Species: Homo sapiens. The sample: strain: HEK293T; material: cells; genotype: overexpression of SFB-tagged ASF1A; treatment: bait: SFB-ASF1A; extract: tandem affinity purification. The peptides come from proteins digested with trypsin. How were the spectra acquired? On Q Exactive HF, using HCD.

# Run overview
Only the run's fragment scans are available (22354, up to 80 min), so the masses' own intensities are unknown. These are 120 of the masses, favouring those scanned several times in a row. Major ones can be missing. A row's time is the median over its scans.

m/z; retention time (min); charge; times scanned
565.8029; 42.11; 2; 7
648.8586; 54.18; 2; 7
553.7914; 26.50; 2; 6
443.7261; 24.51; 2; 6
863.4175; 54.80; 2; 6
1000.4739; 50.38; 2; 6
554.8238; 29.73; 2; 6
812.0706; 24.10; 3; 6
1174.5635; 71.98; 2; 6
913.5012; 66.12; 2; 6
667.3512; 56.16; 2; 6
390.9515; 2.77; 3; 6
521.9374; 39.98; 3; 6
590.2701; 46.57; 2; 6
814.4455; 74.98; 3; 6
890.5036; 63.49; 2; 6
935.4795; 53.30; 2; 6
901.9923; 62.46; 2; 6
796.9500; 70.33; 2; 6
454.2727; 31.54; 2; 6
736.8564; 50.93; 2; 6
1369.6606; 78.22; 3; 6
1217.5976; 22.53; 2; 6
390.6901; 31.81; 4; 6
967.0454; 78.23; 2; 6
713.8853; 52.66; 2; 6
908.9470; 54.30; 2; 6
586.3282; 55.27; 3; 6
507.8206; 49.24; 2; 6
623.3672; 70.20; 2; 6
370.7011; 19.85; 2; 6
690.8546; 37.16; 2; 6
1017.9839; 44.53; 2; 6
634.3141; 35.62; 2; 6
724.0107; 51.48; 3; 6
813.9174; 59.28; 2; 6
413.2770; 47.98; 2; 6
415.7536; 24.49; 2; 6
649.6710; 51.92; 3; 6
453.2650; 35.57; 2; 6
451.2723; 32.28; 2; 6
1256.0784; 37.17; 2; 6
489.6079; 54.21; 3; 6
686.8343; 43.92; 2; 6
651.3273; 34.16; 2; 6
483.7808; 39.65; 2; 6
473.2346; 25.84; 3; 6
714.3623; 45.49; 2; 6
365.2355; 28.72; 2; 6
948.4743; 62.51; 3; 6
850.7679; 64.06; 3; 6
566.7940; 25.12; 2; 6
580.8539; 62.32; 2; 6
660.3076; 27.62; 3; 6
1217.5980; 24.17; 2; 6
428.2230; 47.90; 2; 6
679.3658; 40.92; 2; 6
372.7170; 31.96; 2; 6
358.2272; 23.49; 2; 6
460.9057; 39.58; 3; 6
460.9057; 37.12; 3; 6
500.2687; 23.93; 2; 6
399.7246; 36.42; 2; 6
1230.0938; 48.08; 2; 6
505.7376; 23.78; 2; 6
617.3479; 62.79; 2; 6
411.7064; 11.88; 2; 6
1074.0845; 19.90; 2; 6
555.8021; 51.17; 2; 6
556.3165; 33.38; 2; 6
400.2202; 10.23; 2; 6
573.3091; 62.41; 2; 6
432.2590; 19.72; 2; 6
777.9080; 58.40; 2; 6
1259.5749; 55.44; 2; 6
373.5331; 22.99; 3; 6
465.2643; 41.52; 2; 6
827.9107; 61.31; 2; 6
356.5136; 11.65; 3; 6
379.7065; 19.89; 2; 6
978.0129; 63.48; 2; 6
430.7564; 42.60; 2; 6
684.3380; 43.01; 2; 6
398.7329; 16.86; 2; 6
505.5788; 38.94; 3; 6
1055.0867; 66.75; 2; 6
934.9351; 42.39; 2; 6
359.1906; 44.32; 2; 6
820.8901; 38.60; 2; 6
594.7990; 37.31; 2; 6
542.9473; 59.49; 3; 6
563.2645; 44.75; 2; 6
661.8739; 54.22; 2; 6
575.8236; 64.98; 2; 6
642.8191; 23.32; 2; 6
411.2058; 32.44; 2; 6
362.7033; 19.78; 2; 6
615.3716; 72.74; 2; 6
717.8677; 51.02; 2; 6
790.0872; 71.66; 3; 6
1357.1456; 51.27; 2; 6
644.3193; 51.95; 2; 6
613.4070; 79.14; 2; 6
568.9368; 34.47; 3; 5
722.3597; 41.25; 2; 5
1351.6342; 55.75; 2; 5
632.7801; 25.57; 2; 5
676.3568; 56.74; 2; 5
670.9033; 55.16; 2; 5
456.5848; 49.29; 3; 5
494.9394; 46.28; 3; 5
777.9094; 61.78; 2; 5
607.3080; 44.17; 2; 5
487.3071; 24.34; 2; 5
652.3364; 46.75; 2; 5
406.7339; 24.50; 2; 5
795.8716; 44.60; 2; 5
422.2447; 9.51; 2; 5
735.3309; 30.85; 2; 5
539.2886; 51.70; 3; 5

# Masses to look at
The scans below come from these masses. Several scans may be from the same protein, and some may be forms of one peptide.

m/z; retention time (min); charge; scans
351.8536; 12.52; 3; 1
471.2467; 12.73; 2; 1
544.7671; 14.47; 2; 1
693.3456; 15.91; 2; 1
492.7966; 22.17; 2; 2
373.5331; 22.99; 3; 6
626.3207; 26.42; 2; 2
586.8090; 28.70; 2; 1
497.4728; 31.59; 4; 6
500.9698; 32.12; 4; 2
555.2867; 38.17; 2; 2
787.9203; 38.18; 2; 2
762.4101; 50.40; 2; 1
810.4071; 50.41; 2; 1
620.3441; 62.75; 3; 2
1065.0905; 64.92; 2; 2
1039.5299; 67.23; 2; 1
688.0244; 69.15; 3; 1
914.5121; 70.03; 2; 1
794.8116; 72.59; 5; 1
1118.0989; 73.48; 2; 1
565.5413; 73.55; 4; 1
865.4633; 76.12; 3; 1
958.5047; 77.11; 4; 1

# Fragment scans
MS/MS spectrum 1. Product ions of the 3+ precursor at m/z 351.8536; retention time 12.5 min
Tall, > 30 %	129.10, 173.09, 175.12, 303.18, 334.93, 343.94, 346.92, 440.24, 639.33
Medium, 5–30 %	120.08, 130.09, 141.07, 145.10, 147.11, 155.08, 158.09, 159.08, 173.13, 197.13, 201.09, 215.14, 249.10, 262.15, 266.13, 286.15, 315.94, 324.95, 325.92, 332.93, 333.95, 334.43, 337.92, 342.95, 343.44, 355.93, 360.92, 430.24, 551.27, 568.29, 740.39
Leading candidate: AELTAQHQR
Certainty: confident
Other contenders: none
Protein: Fas-binding factor 1 (FBF1, Q8TES7)
Assigned peaks: 175.12 -> y1 +R, 303.18 -> y2 +Q, 440.24 -> y3 +H, 568.29 -> y4 +Q, 639.33 -> y5 +A, 740.39 -> y6 +T, 201.09 -> b2 +AE, 158.09 -> y1-NH3, 286.15 -> y2-NH3, 551.27 -> y4-NH3, 173.09 -> a2

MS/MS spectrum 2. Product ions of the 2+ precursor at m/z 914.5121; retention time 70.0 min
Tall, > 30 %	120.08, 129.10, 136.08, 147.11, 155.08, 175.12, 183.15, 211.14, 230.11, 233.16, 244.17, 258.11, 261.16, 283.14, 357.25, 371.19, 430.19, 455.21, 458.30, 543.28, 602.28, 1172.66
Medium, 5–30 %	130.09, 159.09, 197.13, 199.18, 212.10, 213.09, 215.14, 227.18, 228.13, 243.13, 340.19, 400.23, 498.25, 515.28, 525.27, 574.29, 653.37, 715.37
Leading candidate: ATQELIPIEDFITPLK
Certainty: probable
Other contenders: none
Protein: Large ribosomal subunit protein mL40 (MRPL40, Q9NQ50)
Assigned peaks: 147.11 -> y1 +K, 357.25 -> y3 +PL, 458.30 -> y4 +T, 1172.66 -> y10, 430.19 -> b4, 543.28 -> b5 +L, 129.10 -> y1-H2O, 130.09 -> y1-NH3, 155.08 -> b2-H2O, 283.14 -> b3-H2O, 525.27 -> b5-H2O, 515.28 -> a5, 340.19 -> int. PIE, 371.19 -> int. QEL, 455.21 -> int. PIED, 602.28 -> int. PIEDF, 715.37 -> int. PIEDFI, 120.08 -> imm(F)

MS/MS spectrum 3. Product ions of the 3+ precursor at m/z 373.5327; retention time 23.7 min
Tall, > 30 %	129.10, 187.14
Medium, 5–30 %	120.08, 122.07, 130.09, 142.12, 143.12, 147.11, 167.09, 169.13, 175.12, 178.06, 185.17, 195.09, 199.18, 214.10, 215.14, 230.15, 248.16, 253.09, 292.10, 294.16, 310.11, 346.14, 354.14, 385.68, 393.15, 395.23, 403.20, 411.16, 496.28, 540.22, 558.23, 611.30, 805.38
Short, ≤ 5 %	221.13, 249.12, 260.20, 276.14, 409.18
Leading candidate: no confident match

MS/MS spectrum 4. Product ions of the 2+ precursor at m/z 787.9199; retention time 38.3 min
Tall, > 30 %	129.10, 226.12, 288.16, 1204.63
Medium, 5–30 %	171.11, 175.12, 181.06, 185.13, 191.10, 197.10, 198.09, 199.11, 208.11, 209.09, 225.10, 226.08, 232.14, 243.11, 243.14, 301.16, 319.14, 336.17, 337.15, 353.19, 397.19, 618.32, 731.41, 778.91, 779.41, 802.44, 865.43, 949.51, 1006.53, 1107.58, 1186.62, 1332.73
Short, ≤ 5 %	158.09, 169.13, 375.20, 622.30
Leading candidate: QNKPTGFALGSIEGR
Certainty: confident
Other contenders: none
Protein: mRNA export factor RAE1 (RAE1, P78406)
Assigned peaks: 175.12 -> y1 +R, 232.14 -> y2 +G, 618.32 -> y6, 731.41 -> y7 +L, 802.44 -> y8 +A, 949.51 -> y9 +F, 1006.53 -> y10 +G, 1107.58 -> y11 +T, 1204.63 -> y12 +P, 1332.73 -> y13 +K, 243.11 -> b2 +QN, 158.09 -> y1-NH3, 1186.62 -> y12-H2O, 225.10 -> b2-H2O, 226.08 -> b2-NH3, 353.19 -> b3-H2O, 778.91 -> p-H2O 2+, 779.41 -> p-NH3 2+, 171.11 -> int. LG, 185.13 -> int. AL, 199.11 -> int. PT, 243.14 -> int. NK

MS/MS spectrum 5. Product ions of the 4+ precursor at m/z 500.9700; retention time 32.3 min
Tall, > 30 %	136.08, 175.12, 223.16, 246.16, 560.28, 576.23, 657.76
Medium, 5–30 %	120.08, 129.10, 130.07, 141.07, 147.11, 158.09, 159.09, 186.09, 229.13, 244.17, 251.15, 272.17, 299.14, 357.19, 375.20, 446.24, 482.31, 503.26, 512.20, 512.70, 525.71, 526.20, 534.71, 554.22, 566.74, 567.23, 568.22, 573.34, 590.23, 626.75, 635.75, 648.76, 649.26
Leading candidate: unknown

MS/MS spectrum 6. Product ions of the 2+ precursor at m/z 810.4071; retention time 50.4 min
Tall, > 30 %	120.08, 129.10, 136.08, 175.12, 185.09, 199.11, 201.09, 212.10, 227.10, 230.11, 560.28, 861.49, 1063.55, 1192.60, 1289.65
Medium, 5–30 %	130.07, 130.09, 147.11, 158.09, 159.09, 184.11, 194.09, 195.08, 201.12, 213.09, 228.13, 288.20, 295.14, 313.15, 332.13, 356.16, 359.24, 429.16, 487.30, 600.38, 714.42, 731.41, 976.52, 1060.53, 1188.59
Leading candidate: QTTPESDFNLQALR
Certainty: confident
Other contenders: none
Protein: HAUS augmin-like complex subunit 6 (HAUS6, Q7Z4H7)
Assigned peaks: 175.12 -> y1 +R, 288.20 -> y2 +L, 359.24 -> y3 +A, 487.30 -> y4 +Q, 600.38 -> y5 +L, 714.42 -> y6 +N, 861.49 -> y7 +F, 976.52 -> y8 +D, 1063.55 -> y9 +S, 1192.60 -> y10 +E, 1289.65 -> y11 +P, 230.11 -> b2 +QT, 158.09 -> y1-NH3, 212.10 -> b2-H2O, 213.09 -> b2-NH3, 313.15 -> b3-H2O, 199.11 -> int. TP, 227.10 -> int. PE, 228.13 -> int. NL, 429.16 -> int. PESD, 120.08 -> imm(F)

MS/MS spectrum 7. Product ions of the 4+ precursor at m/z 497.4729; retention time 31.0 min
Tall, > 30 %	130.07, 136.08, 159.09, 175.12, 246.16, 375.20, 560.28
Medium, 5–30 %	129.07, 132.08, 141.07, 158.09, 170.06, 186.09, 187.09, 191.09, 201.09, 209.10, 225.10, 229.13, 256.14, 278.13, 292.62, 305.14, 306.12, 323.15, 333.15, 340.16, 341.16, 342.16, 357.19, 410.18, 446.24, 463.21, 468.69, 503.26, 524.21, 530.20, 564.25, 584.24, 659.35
Leading candidate: not identified

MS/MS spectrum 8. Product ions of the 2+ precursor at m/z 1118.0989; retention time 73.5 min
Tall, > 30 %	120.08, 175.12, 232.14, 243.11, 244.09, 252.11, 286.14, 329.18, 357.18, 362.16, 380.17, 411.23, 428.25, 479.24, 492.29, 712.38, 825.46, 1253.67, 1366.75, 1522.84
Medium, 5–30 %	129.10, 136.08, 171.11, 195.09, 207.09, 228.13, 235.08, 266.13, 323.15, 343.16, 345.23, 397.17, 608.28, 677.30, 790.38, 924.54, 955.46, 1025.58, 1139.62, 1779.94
Leading candidate: LGDAVEQGVINNTVLGYFIGR
Certainty: confident
Other contenders: none
Protein: Glycine--tRNA ligase (GARS1, P41250)
Assigned peaks: 175.12 -> y1 +R, 232.14 -> y2 +G, 345.23 -> y3 +I, 492.29 -> y4 +F, 712.38 -> y6 +GY, 825.46 -> y7 +L, 924.54 -> y8 +V, 1025.58 -> y9 +T, 1139.62 -> y10 +N, 1253.67 -> y11 +N, 1366.75 -> y12 +I, 1522.84 -> y14 +GV, 1779.94 -> y16 +EQ, 171.11 -> b2 +LG, 286.14 -> b3 +D, 357.18 -> b4 +A, 329.18 -> a4, 228.13 -> int. IN, 244.09 -> int. GDA, 343.16 -> int. GDAV, 428.25 -> int. NTVL, 120.08 -> imm(F), 136.08 -> imm(Y)

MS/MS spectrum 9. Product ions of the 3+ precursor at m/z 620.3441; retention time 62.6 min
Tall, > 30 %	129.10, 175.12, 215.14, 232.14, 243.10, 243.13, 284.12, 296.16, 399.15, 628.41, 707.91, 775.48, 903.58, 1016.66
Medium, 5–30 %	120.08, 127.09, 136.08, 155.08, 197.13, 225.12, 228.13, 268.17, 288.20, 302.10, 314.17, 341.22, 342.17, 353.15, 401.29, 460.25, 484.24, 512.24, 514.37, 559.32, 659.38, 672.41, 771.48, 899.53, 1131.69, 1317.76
Leading candidate: ELAMPGEDLKFNLILR
Certainty: confident
Other contenders: none
Protein: Elongation factor Tu, mitochondrial (TUFM, P49411)
Assigned peaks: 175.12 -> y1 +R, 288.20 -> y2 +L, 401.29 -> y3 +I, 514.37 -> y4 +L, 628.41 -> y5 +N, 775.48 -> y6 +F, 903.58 -> y7 +K, 1016.66 -> y8 +L, 1131.69 -> y9 +D, 1317.76 -> y11 +GE, 659.38 -> y11 2+, 707.91 -> y12 2+ +P, 243.13 -> b2 +EL, 314.17 -> b3 +A, 225.12 -> b2-H2O, 296.16 -> b3-H2O, 215.14 -> a2, 127.09 -> int. PG-CO, 155.08 -> int. PG, 228.13 -> int. NL, 284.12 -> int. PGE, 302.10 -> int. GED, 341.22 -> int. NLI, 399.15 -> int. PGED, 512.24 -> int. PGEDL, 120.08 -> imm(F)

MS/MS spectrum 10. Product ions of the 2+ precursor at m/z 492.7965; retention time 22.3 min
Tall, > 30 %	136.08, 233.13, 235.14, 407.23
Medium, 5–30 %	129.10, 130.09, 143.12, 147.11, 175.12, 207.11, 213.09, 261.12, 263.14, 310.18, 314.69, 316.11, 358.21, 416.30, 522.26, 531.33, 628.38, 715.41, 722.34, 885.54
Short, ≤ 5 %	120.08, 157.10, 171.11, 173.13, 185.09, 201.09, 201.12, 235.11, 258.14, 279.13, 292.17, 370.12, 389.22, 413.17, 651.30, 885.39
Leading candidate: VGISPDKLR
Certainty: confident
Other contenders: none
Protein: Glycine--tRNA ligase (GARS1, P41250)
Assigned peaks: 175.12 -> y1 +R, 416.30 -> y3 +KL, 531.33 -> y4 +D, 628.38 -> y5 +P, 314.69 -> y5 2+, 715.41 -> y6 +S, 358.21 -> y6 2+, 157.10 -> b2 +VG, 129.10 -> a2, 258.14 -> int. GIS
Probable co-eluting peptide: VYAEDPYK/2 at m/z 492.74, with 147.11 -> y1, 263.14 -> b2, 310.18 -> y2, 407.23 -> y3, 522.26 -> y4, 651.30 -> y5, 722.34 -> y6

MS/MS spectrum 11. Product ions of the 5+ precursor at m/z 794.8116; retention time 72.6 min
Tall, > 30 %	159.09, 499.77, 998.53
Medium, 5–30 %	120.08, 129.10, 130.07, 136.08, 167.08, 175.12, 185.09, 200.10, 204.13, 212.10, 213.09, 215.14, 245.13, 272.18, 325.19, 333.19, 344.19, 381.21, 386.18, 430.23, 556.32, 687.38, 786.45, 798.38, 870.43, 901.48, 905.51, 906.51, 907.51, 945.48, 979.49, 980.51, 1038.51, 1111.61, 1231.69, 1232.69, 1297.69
Leading candidate: KNTPFLYDLVM(+15.99)THALEWPSLTAQWLPDVTRPEGK
Certainty: probable
Other contenders: none
Protein: Histone-binding protein RBBP4 (RBBP4, Q09028)
Assigned peaks: 204.13 -> y2 +GK, 430.23 -> y4 +PE, 687.38 -> y6 +TR, 786.45 -> y7 +V, 901.48 -> y8 +D, 998.53 -> y9 +P, 499.77 -> y9 2+, 1111.61 -> y10 +L, 1297.69 -> y11 +W, 344.19 -> b3 +KNT, 979.49 -> b8, 945.48 -> b16 2+, 1038.51 -> b17 2+ +W, 129.10 -> y1-H2O, 980.51 -> y9-H2O, 167.08 -> int. PS-H2O, 185.09 -> int. PS, 200.10 -> int. AQ, 213.09 -> int. PD, 215.14 -> int. LT, 245.13 -> int. PF, 386.18 -> int. AQW, 120.08 -> imm(F), 136.08 -> imm(Y), 159.09 -> imm(W)

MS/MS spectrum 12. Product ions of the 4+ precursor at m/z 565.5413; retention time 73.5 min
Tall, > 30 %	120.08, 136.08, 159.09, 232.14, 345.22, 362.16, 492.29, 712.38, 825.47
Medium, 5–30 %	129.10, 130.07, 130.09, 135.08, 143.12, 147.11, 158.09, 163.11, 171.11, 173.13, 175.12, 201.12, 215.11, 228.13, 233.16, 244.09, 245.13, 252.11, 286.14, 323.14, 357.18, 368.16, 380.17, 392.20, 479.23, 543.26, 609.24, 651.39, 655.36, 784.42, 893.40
Relative to scan 8, this peptide measures about 23.95 Da heavier. Recurring here: that scan's b3, b4, y1, y2, y3, y4, y6 and y7.
Leading candidate: LGDAVEQGVINNTVLGYFIGR, carrying an aluminium ion in place of three protons (+23.958 Da) at an undetermined site
Certainty: probable
Other contenders: none
Protein: Glycine--tRNA ligase (GARS1, P41250)
Assigned peaks: 175.12 -> y1 +R, 232.14 -> y2 +G, 345.22 -> y3 +I, 492.29 -> y4 +F, 655.36 -> y5 +Y, 712.38 -> y6 +G, 825.47 -> y7 +L, 171.11 -> b2 +LG, 286.14 -> b3 +D, 357.18 -> b4 +A, 609.24 -> b6 +VE(+23.96), 893.40 -> b9 +QGV, 158.09 -> y1-NH3, 215.11 -> y2-NH3, 143.12 -> a2, 173.13 -> int. TV-CO, 201.12 -> int. TV, 228.13 -> int. IN, 244.09 -> int. GDA, 368.16 -> int. GYF, 120.08 -> imm(F), 136.08 -> imm(Y)

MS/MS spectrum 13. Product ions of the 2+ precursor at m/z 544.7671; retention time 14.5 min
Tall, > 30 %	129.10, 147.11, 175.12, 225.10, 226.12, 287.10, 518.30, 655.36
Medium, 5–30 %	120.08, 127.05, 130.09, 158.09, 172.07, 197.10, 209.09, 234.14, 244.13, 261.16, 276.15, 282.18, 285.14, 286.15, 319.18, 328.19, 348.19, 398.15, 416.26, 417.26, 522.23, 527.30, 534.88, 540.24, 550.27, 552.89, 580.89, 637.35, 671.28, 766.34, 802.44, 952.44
Leading candidate: GNDFHTNKR
Certainty: confident
Other contenders: none
Protein: Small ribosomal subunit protein eS17 (RPS17, P08708)
Assigned peaks: 175.12 -> y1 +R, 417.26 -> y3 +NK, 518.30 -> y4 +T, 655.36 -> y5 +H, 328.19 -> y5 2+, 802.44 -> y6 +F, 172.07 -> b2 +GN, 287.10 -> b3 +D, 158.09 -> y1-NH3, 637.35 -> y5-H2O, 319.18 -> y5-H2O 2+, 120.08 -> imm(F)

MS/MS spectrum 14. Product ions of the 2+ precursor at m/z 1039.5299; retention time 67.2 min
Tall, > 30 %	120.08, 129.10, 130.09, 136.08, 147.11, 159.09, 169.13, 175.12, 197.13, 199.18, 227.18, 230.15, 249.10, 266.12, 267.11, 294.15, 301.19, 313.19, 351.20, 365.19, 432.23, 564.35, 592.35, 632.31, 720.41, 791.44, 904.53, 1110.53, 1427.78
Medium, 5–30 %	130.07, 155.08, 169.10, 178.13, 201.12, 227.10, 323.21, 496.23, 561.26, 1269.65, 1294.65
Leading candidate: LLVEHQAISFMLAEMAM(+15.99)K
Certainty: probable
Other contenders: none
Protein: Medium-chain specific acyl-CoA dehydrogenase, mitochondrial (ACADM, P11310)
Assigned peaks: 147.11 -> y1 +K, 294.15 -> y2 +M(+15.99), 365.19 -> y3 +A, 496.23 -> y4 +M, 227.18 -> b2 +LL, 592.35 -> b5 +VEH, 720.41 -> b6 +Q, 791.44 -> b7 +A, 904.53 -> b8 +I, 1269.65 -> b11 +SFM, 129.10 -> y1-H2O, 130.09 -> y1-NH3, 230.15 -> y2-CH4SO, 301.19 -> y3-CH4SO, 432.23 -> y4-CH4SO, 632.31 -> y6-CH4SO, 1110.53 -> y10-CH4SO, 1294.65 -> y12-CH4SO, 199.18 -> a2, 564.35 -> a5, 313.19 -> int. QAI, 120.08 -> imm(F)

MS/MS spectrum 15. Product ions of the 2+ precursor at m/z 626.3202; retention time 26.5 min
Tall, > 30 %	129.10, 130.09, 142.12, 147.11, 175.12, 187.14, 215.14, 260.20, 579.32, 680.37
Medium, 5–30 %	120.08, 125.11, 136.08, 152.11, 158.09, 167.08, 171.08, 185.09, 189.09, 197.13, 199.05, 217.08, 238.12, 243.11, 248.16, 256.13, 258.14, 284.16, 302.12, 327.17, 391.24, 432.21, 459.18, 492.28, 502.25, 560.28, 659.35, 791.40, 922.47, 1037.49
Leading candidate: LTDNQTSTMIK
Certainty: confident
Other contenders: none
Protein: Protein argonaute-1 (AGO1, Q9UL18) (or a close relative)
Assigned peaks: 147.11 -> y1 +K, 260.20 -> y2 +I, 391.24 -> y3 +M, 492.28 -> y4 +T, 579.32 -> y5 +S, 680.37 -> y6 +T, 922.47 -> y8 +NQ, 1037.49 -> y9 +D, 215.14 -> b2 +LT, 129.10 -> y1-H2O, 130.09 -> y1-NH3, 791.40 -> y7-NH3, 197.13 -> b2-H2O, 187.14 -> a2, 171.08 -> int. TS-H2O, 189.09 -> int. TS, 217.08 -> int. TD, 243.11 -> int. NQ, 459.18 -> int. TDNQ

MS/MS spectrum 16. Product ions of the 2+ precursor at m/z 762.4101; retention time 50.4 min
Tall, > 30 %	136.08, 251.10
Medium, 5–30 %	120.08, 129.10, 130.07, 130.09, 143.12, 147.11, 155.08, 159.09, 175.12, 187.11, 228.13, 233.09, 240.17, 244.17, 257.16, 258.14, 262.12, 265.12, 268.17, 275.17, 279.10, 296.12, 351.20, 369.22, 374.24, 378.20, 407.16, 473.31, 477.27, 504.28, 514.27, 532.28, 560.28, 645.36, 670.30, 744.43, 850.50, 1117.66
Leading candidate: DYQPGITYIVVQK
Certainty: confident
Other contenders: none
Protein: Protein argonaute-1 (AGO1, Q9UL18) (or a close relative)
Assigned peaks: 147.11 -> y1 +K, 275.17 -> y2 +Q, 374.24 -> y3 +V, 473.31 -> y4 +V, 850.50 -> y7 +TYI, 1117.66 -> y10 +PGI, 279.10 -> b2 +DY, 407.16 -> b3 +Q, 129.10 -> y1-H2O, 130.09 -> y1-NH3, 257.16 -> y2-H2O, 258.14 -> y2-NH3, 251.10 -> a2, 155.08 -> int. PG, 228.13 -> int. VQ, 265.12 -> int. TY, 268.17 -> int. PGI, 369.22 -> int. PGIT, 378.20 -> int. ITY, 477.27 -> int. TYIV, 532.28 -> int. PGITY, 645.36 -> int. PGITYI, 136.08 -> imm(Y)

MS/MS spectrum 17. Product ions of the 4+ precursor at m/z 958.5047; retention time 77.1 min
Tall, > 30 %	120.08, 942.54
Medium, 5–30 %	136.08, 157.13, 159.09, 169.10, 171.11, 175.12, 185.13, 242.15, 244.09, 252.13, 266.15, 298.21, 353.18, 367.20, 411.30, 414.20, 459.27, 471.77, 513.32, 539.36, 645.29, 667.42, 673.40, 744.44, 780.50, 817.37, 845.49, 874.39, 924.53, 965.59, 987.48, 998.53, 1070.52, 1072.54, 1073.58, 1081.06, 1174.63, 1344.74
Leading candidate: ALLLQQLQGLDQFAMPPATYDTAGLTMPTATLGNLR
Certainty: probable
Other contenders: none
Protein: Cip1-interacting zinc finger protein (CIZ1, Q9ULV3)
Assigned peaks: 175.12 -> y1 +R, 459.27 -> y4 +GNL, 673.40 -> y6 +TL, 744.44 -> y7 +A, 845.49 -> y8 +T, 942.54 -> y9 +P, 471.77 -> y9 2+, 1073.58 -> y10 +M, 1174.63 -> y11 +T, 1344.74 -> y13 +GL, 1081.06 -> y21 2+, 185.13 -> b2 +AL, 298.21 -> b3 +L, 411.30 -> b4 +L, 539.36 -> b5 +Q, 667.42 -> b6 +Q, 780.50 -> b7 +L, 965.59 -> b9 +QG, 924.53 -> y9-H2O, 1072.54 -> y21-NH3 2+, 157.13 -> a2, 169.10 -> int. PA, 171.11 -> int. GL, 242.15 -> int. LQ, 244.09 -> int. DQ, 266.15 -> int. PPA, 367.20 -> int. PPAT, 414.20 -> int. QGLD, 645.29 -> int. PPATYD, 120.08 -> imm(F), 136.08 -> imm(Y)

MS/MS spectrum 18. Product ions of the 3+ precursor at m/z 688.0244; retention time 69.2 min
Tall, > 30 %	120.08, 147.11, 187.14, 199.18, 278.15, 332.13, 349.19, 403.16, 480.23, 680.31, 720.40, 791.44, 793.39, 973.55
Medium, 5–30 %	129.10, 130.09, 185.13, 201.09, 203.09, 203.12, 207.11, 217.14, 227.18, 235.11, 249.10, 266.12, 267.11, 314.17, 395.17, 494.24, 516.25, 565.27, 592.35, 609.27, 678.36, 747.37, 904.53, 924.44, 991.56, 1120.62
Relative to scan 14, this peptide measures about 15.99 Da lighter. Recurring here: scan 14's b2, b5, b6, b7, b8 and y1. Moved by the same mass: scan 14's y2 to 278.15, y3 to 349.19, y4 to 480.23.
Leading candidate: LLVEHQAISFMLAEMAMK
Certainty: confident
Other contenders: none
Protein: Medium-chain specific acyl-CoA dehydrogenase, mitochondrial (ACADM, P11310)
Assigned peaks: 147.11 -> y1 +K, 278.15 -> y2 +M, 349.19 -> y3 +A, 480.23 -> y4 +M, 609.27 -> y5 +E, 680.31 -> y6 +A, 793.39 -> y7 +L, 924.44 -> y8 +M, 227.18 -> b2 +LL, 592.35 -> b5 +VEH, 720.40 -> b6 +Q, 791.44 -> b7 +A, 904.53 -> b8 +I, 991.56 -> b9 +S, 129.10 -> y1-H2O, 130.09 -> y1-NH3, 973.55 -> b9-H2O, 1120.62 -> b10-H2O, 199.18 -> a2, 185.13 -> int. AI, 201.09 -> int. AE, 203.09 -> int. MA, 207.11 -> int. SF-CO, 235.11 -> int. SF, 249.10 -> int. EH-H2O, 266.12 -> int. HQ, 267.11 -> int. EH, 314.17 -> int. LAE, 332.13 -> int. AEM, 395.17 -> int. EHQ, 403.16 -> int. AEMA, 120.08 -> imm(F)

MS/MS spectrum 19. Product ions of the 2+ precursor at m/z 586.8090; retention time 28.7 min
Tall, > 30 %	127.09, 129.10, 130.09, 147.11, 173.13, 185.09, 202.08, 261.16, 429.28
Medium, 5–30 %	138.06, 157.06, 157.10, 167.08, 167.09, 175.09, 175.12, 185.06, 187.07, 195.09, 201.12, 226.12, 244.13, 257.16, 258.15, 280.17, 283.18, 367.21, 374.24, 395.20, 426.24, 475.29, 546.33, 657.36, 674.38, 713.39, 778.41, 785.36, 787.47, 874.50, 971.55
Leading candidate: SLGHFENLQK
Certainty: confident
Other contenders: none
Protein: Cip1-interacting zinc finger protein (CIZ1, Q9ULV3)
Assigned peaks: 147.11 -> y1 +K, 778.41 -> y6, 201.12 -> b2 +SL, 258.15 -> b3 +G, 395.20 -> b4 +H, 785.36 -> b7 +FEN, 129.10 -> y1-H2O, 130.09 -> y1-NH3, 257.16 -> y2-H2O, 173.13 -> a2, 367.21 -> a4
Probable co-eluting peptide: SNPSIQATLNK/2 at m/z 586.82, with 202.08 -> b2, 261.16 -> y2, 374.24 -> y3, 475.29 -> y4, 546.33 -> y5, 674.38 -> y6, 787.47 -> y7, 874.50 -> y8, 971.55 -> y9

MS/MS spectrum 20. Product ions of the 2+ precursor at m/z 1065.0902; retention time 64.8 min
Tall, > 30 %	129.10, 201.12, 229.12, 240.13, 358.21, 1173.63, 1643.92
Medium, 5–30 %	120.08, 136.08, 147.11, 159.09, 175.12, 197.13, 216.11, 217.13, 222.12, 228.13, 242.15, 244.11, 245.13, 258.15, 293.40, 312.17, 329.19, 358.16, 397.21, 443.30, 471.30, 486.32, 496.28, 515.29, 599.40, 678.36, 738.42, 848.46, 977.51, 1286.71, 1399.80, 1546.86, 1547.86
Leading candidate: DLEKPFLLPVEAVYSVPGR
Certainty: confident
Other contenders: none
Protein: Elongation factor Tu, mitochondrial (TUFM, P49411)
Assigned peaks: 175.12 -> y1 +R, 329.19 -> y3 +PG, 515.29 -> y5 +SV, 678.36 -> y6 +Y, 848.46 -> y8 +AV, 977.51 -> y9 +E, 1173.63 -> y11 +PV, 1286.71 -> y12 +L, 1399.80 -> y13 +L, 1546.86 -> y14 +F, 1643.92 -> y15 +P, 229.12 -> b2 +DL, 358.16 -> b3 +E, 312.17 -> y3-NH3, 201.12 -> a2, 197.13 -> int. PV, 217.13 -> int. PF-CO, 240.13 -> int. EK-H2O, 245.13 -> int. PF, 258.15 -> int. EK, 358.21 -> int. PFL, 397.21 -> int. PVEA, 471.30 -> int. PFLL, 496.28 -> int. PVEAV, 120.08 -> imm(F), 136.08 -> imm(Y), 1547.86 -> y14 isotope

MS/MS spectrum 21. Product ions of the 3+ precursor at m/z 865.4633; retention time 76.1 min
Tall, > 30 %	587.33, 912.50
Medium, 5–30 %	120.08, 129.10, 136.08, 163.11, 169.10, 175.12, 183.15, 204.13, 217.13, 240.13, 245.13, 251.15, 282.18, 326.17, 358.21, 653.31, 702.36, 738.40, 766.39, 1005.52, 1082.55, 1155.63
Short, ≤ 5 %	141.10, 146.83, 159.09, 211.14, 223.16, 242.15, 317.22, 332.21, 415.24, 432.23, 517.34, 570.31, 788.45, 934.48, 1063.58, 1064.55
Leading candidate: GGGEELAQLAGVPFLGSVPLDPALMR
Certainty: possible
Other contenders: none
Protein: Cytosolic Fe-S cluster assembly factor NUBP2 (NUBP2, Q9Y5Y2), if the peptide is right
Assigned peaks: 175.12 -> y1 +R, 587.33 -> y5, 702.36 -> y6 +D, 912.50 -> y8 +PL, 1155.63 -> y11 +GSV, 1082.55 -> b12, 570.31 -> y5-NH3, 141.10 -> int. PA-CO, 169.10 -> int. PA, 183.15 -> int. PL-CO, 211.14 -> int. PL, 217.13 -> int. PF-CO, 242.15 -> int. QL, 245.13 -> int. PF, 282.18 -> int. PAL, 326.17 -> int. PLD, 358.21 -> int. PFL, 415.24 -> int. PFLG, 120.08 -> imm(F)

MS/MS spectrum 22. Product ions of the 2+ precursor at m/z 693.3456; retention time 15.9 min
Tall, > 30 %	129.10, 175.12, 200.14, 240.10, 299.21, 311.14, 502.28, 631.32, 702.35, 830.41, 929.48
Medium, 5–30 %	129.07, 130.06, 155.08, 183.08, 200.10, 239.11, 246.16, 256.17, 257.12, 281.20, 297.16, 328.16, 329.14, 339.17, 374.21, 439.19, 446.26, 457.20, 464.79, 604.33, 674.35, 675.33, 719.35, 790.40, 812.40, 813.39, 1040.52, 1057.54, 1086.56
Leading candidate: EAQQVQAEQQAR
Certainty: confident
Other contenders: none
Protein: Fas-binding factor 1 (FBF1, Q8TES7)
Assigned peaks: 175.12 -> y1 +R, 246.16 -> y2 +A, 374.21 -> y3 +Q, 502.28 -> y4 +Q, 631.32 -> y5 +E, 702.35 -> y6 +A, 830.41 -> y7 +Q, 929.48 -> y8 +V, 1057.54 -> y9 +Q, 329.14 -> b3 +EAQ, 457.20 -> b4 +Q, 812.40 -> y7-H2O, 813.39 -> y7-NH3, 1040.52 -> y9-NH3, 183.08 -> b2-H2O, 311.14 -> b3-H2O, 439.19 -> b4-H2O, 200.10 -> int. AQ, 257.12 -> int. QQ, 328.16 -> int. AQQ

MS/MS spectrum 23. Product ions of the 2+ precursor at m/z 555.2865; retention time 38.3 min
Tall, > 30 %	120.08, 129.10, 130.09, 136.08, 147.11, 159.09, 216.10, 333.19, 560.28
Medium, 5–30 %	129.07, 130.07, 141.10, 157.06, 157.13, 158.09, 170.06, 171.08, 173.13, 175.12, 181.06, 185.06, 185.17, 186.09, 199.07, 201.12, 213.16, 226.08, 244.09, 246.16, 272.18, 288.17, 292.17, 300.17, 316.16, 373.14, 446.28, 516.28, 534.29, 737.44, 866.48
Leading candidate: ENYEKLWK
Certainty: probable
Other contenders: ENEYKLWK [unlikely]
Two adjacent residues could be the other way round.
Protein: Matrix-remodeling-associated protein 5 (MXRA5, Q9NR99)
Assigned peaks (first sequence): 147.11 -> y1 +K, 333.19 -> y2 +W, 446.28 -> y3 +L, 866.48 -> y6 +YEK, 244.09 -> b2 +EN, 129.10 -> y1-H2O, 130.09 -> y1-NH3, 316.16 -> y2-NH3, 226.08 -> b2-H2O, 216.10 -> a2, 534.29 -> int. YEKL, 136.08 -> imm(Y), 159.09 -> imm(W)

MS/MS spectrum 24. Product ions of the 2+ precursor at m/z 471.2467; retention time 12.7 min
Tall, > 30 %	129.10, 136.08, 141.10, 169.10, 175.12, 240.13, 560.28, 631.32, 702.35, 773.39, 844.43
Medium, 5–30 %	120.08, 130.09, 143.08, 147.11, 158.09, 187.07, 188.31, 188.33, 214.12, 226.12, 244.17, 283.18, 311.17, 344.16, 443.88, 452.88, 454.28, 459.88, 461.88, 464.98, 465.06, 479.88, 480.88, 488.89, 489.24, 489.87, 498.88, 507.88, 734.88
Leading candidate: PAAAAAGAGER
Certainty: confident
Other contenders: none
Protein: Nuclear envelope pore membrane protein POM 121 (POM121, Q96HA1) (or a close relative)
Assigned peaks: 175.12 -> y1 +R, 489.24 -> y5, 560.28 -> y6 +A, 631.32 -> y7 +A, 702.35 -> y8 +A, 773.39 -> y9 +A, 844.43 -> y10 +A, 169.10 -> b2 +PA, 240.13 -> b3 +A, 311.17 -> b4 +A, 158.09 -> y1-NH3, 344.16 -> y3-NH3, 141.10 -> a2, 283.18 -> a4, 143.08 -> int. AA, 187.07 -> int. GE, 214.12 -> int. AAA

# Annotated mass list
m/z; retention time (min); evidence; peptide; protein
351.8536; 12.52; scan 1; AELTAQHQR; FBF1
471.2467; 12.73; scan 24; PAAAAAGAGER; POM121 (or a close relative)
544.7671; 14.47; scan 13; GNDFHTNKR; RPS17
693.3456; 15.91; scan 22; EAQQVQAEQQAR; FBF1
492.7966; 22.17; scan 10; VGISPDKLR; GARS1
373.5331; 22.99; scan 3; unknown; -
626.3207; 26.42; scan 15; LTDNQTSTMIK; AGO1 (or a close relative)
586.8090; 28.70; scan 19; SLGHFENLQK; CIZ1
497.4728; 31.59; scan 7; unknown; -
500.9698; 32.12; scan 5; unknown; -
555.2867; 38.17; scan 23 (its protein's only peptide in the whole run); ENYEKLWK; MXRA5 (rests on one peptide)
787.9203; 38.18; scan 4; QNKPTGFALGSIEGR; RAE1
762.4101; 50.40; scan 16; DYQPGITYIVVQK; AGO1 (or a close relative)
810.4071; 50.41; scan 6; QTTPESDFNLQALR; HAUS6
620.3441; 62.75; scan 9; ELAMPGEDLKFNLILR; TUFM
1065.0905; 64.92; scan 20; DLEKPFLLPVEAVYSVPGR; TUFM
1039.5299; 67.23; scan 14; LLVEHQAISFMLAEMAM(+15.99)K; ACADM
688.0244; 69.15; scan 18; LLVEHQAISFMLAEMAMK; ACADM
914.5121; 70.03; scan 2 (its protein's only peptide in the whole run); ATQELIPIEDFITPLK; MRPL40 (rests on one peptide)
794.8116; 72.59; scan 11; KNTPFLYDLVM(+15.99)THALEWPSLTAQWLPDVTRPEGK; RBBP4
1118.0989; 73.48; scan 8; LGDAVEQGVINNTVLGYFIGR; GARS1
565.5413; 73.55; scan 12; LGDAVEQGVINNTVLGYFIGR plus an aluminium ion in place of three protons (+23.958 Da), site not determined; GARS1
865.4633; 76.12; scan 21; GGGEELAQLAGVPFLGSVPLDPALMR (uncertain); NUBP2, if the peptide is right
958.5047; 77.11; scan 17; ALLLQQLQGLDQFAMPPATYDTAGLTMPTATLGNLR; CIZ1

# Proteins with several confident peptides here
- Scans 1 and 22: 2 peptides of Fas-binding factor 1 (FBF1, Q8TES7). These scans cover residues 670-678 and 997-1008 of its 1133 residues.
- Scans 8, 10 and 12: 2 peptides of Glycine--tRNA ligase (GARS1, P41250). These scans cover residues 392-412 and 420-428 of its 739 residues.
- Scans 9 and 20: 2 peptides of Elongation factor Tu, mitochondrial (TUFM, P49411). These scans cover residues 256-274 and 399-414 of its 455 residues.
- Scans 15 and 16: 2 peptides of Protein argonaute-1 (AGO1, Q9UL18). These scans cover residues 354-364 and 695-707 of its 857 residues. Each could also come from a close relative.
- Scans 17 and 19: 2 peptides of Cip1-interacting zinc finger protein (CIZ1, Q9ULV3). These scans cover residues 88-123 and 821-830 of its 898 residues.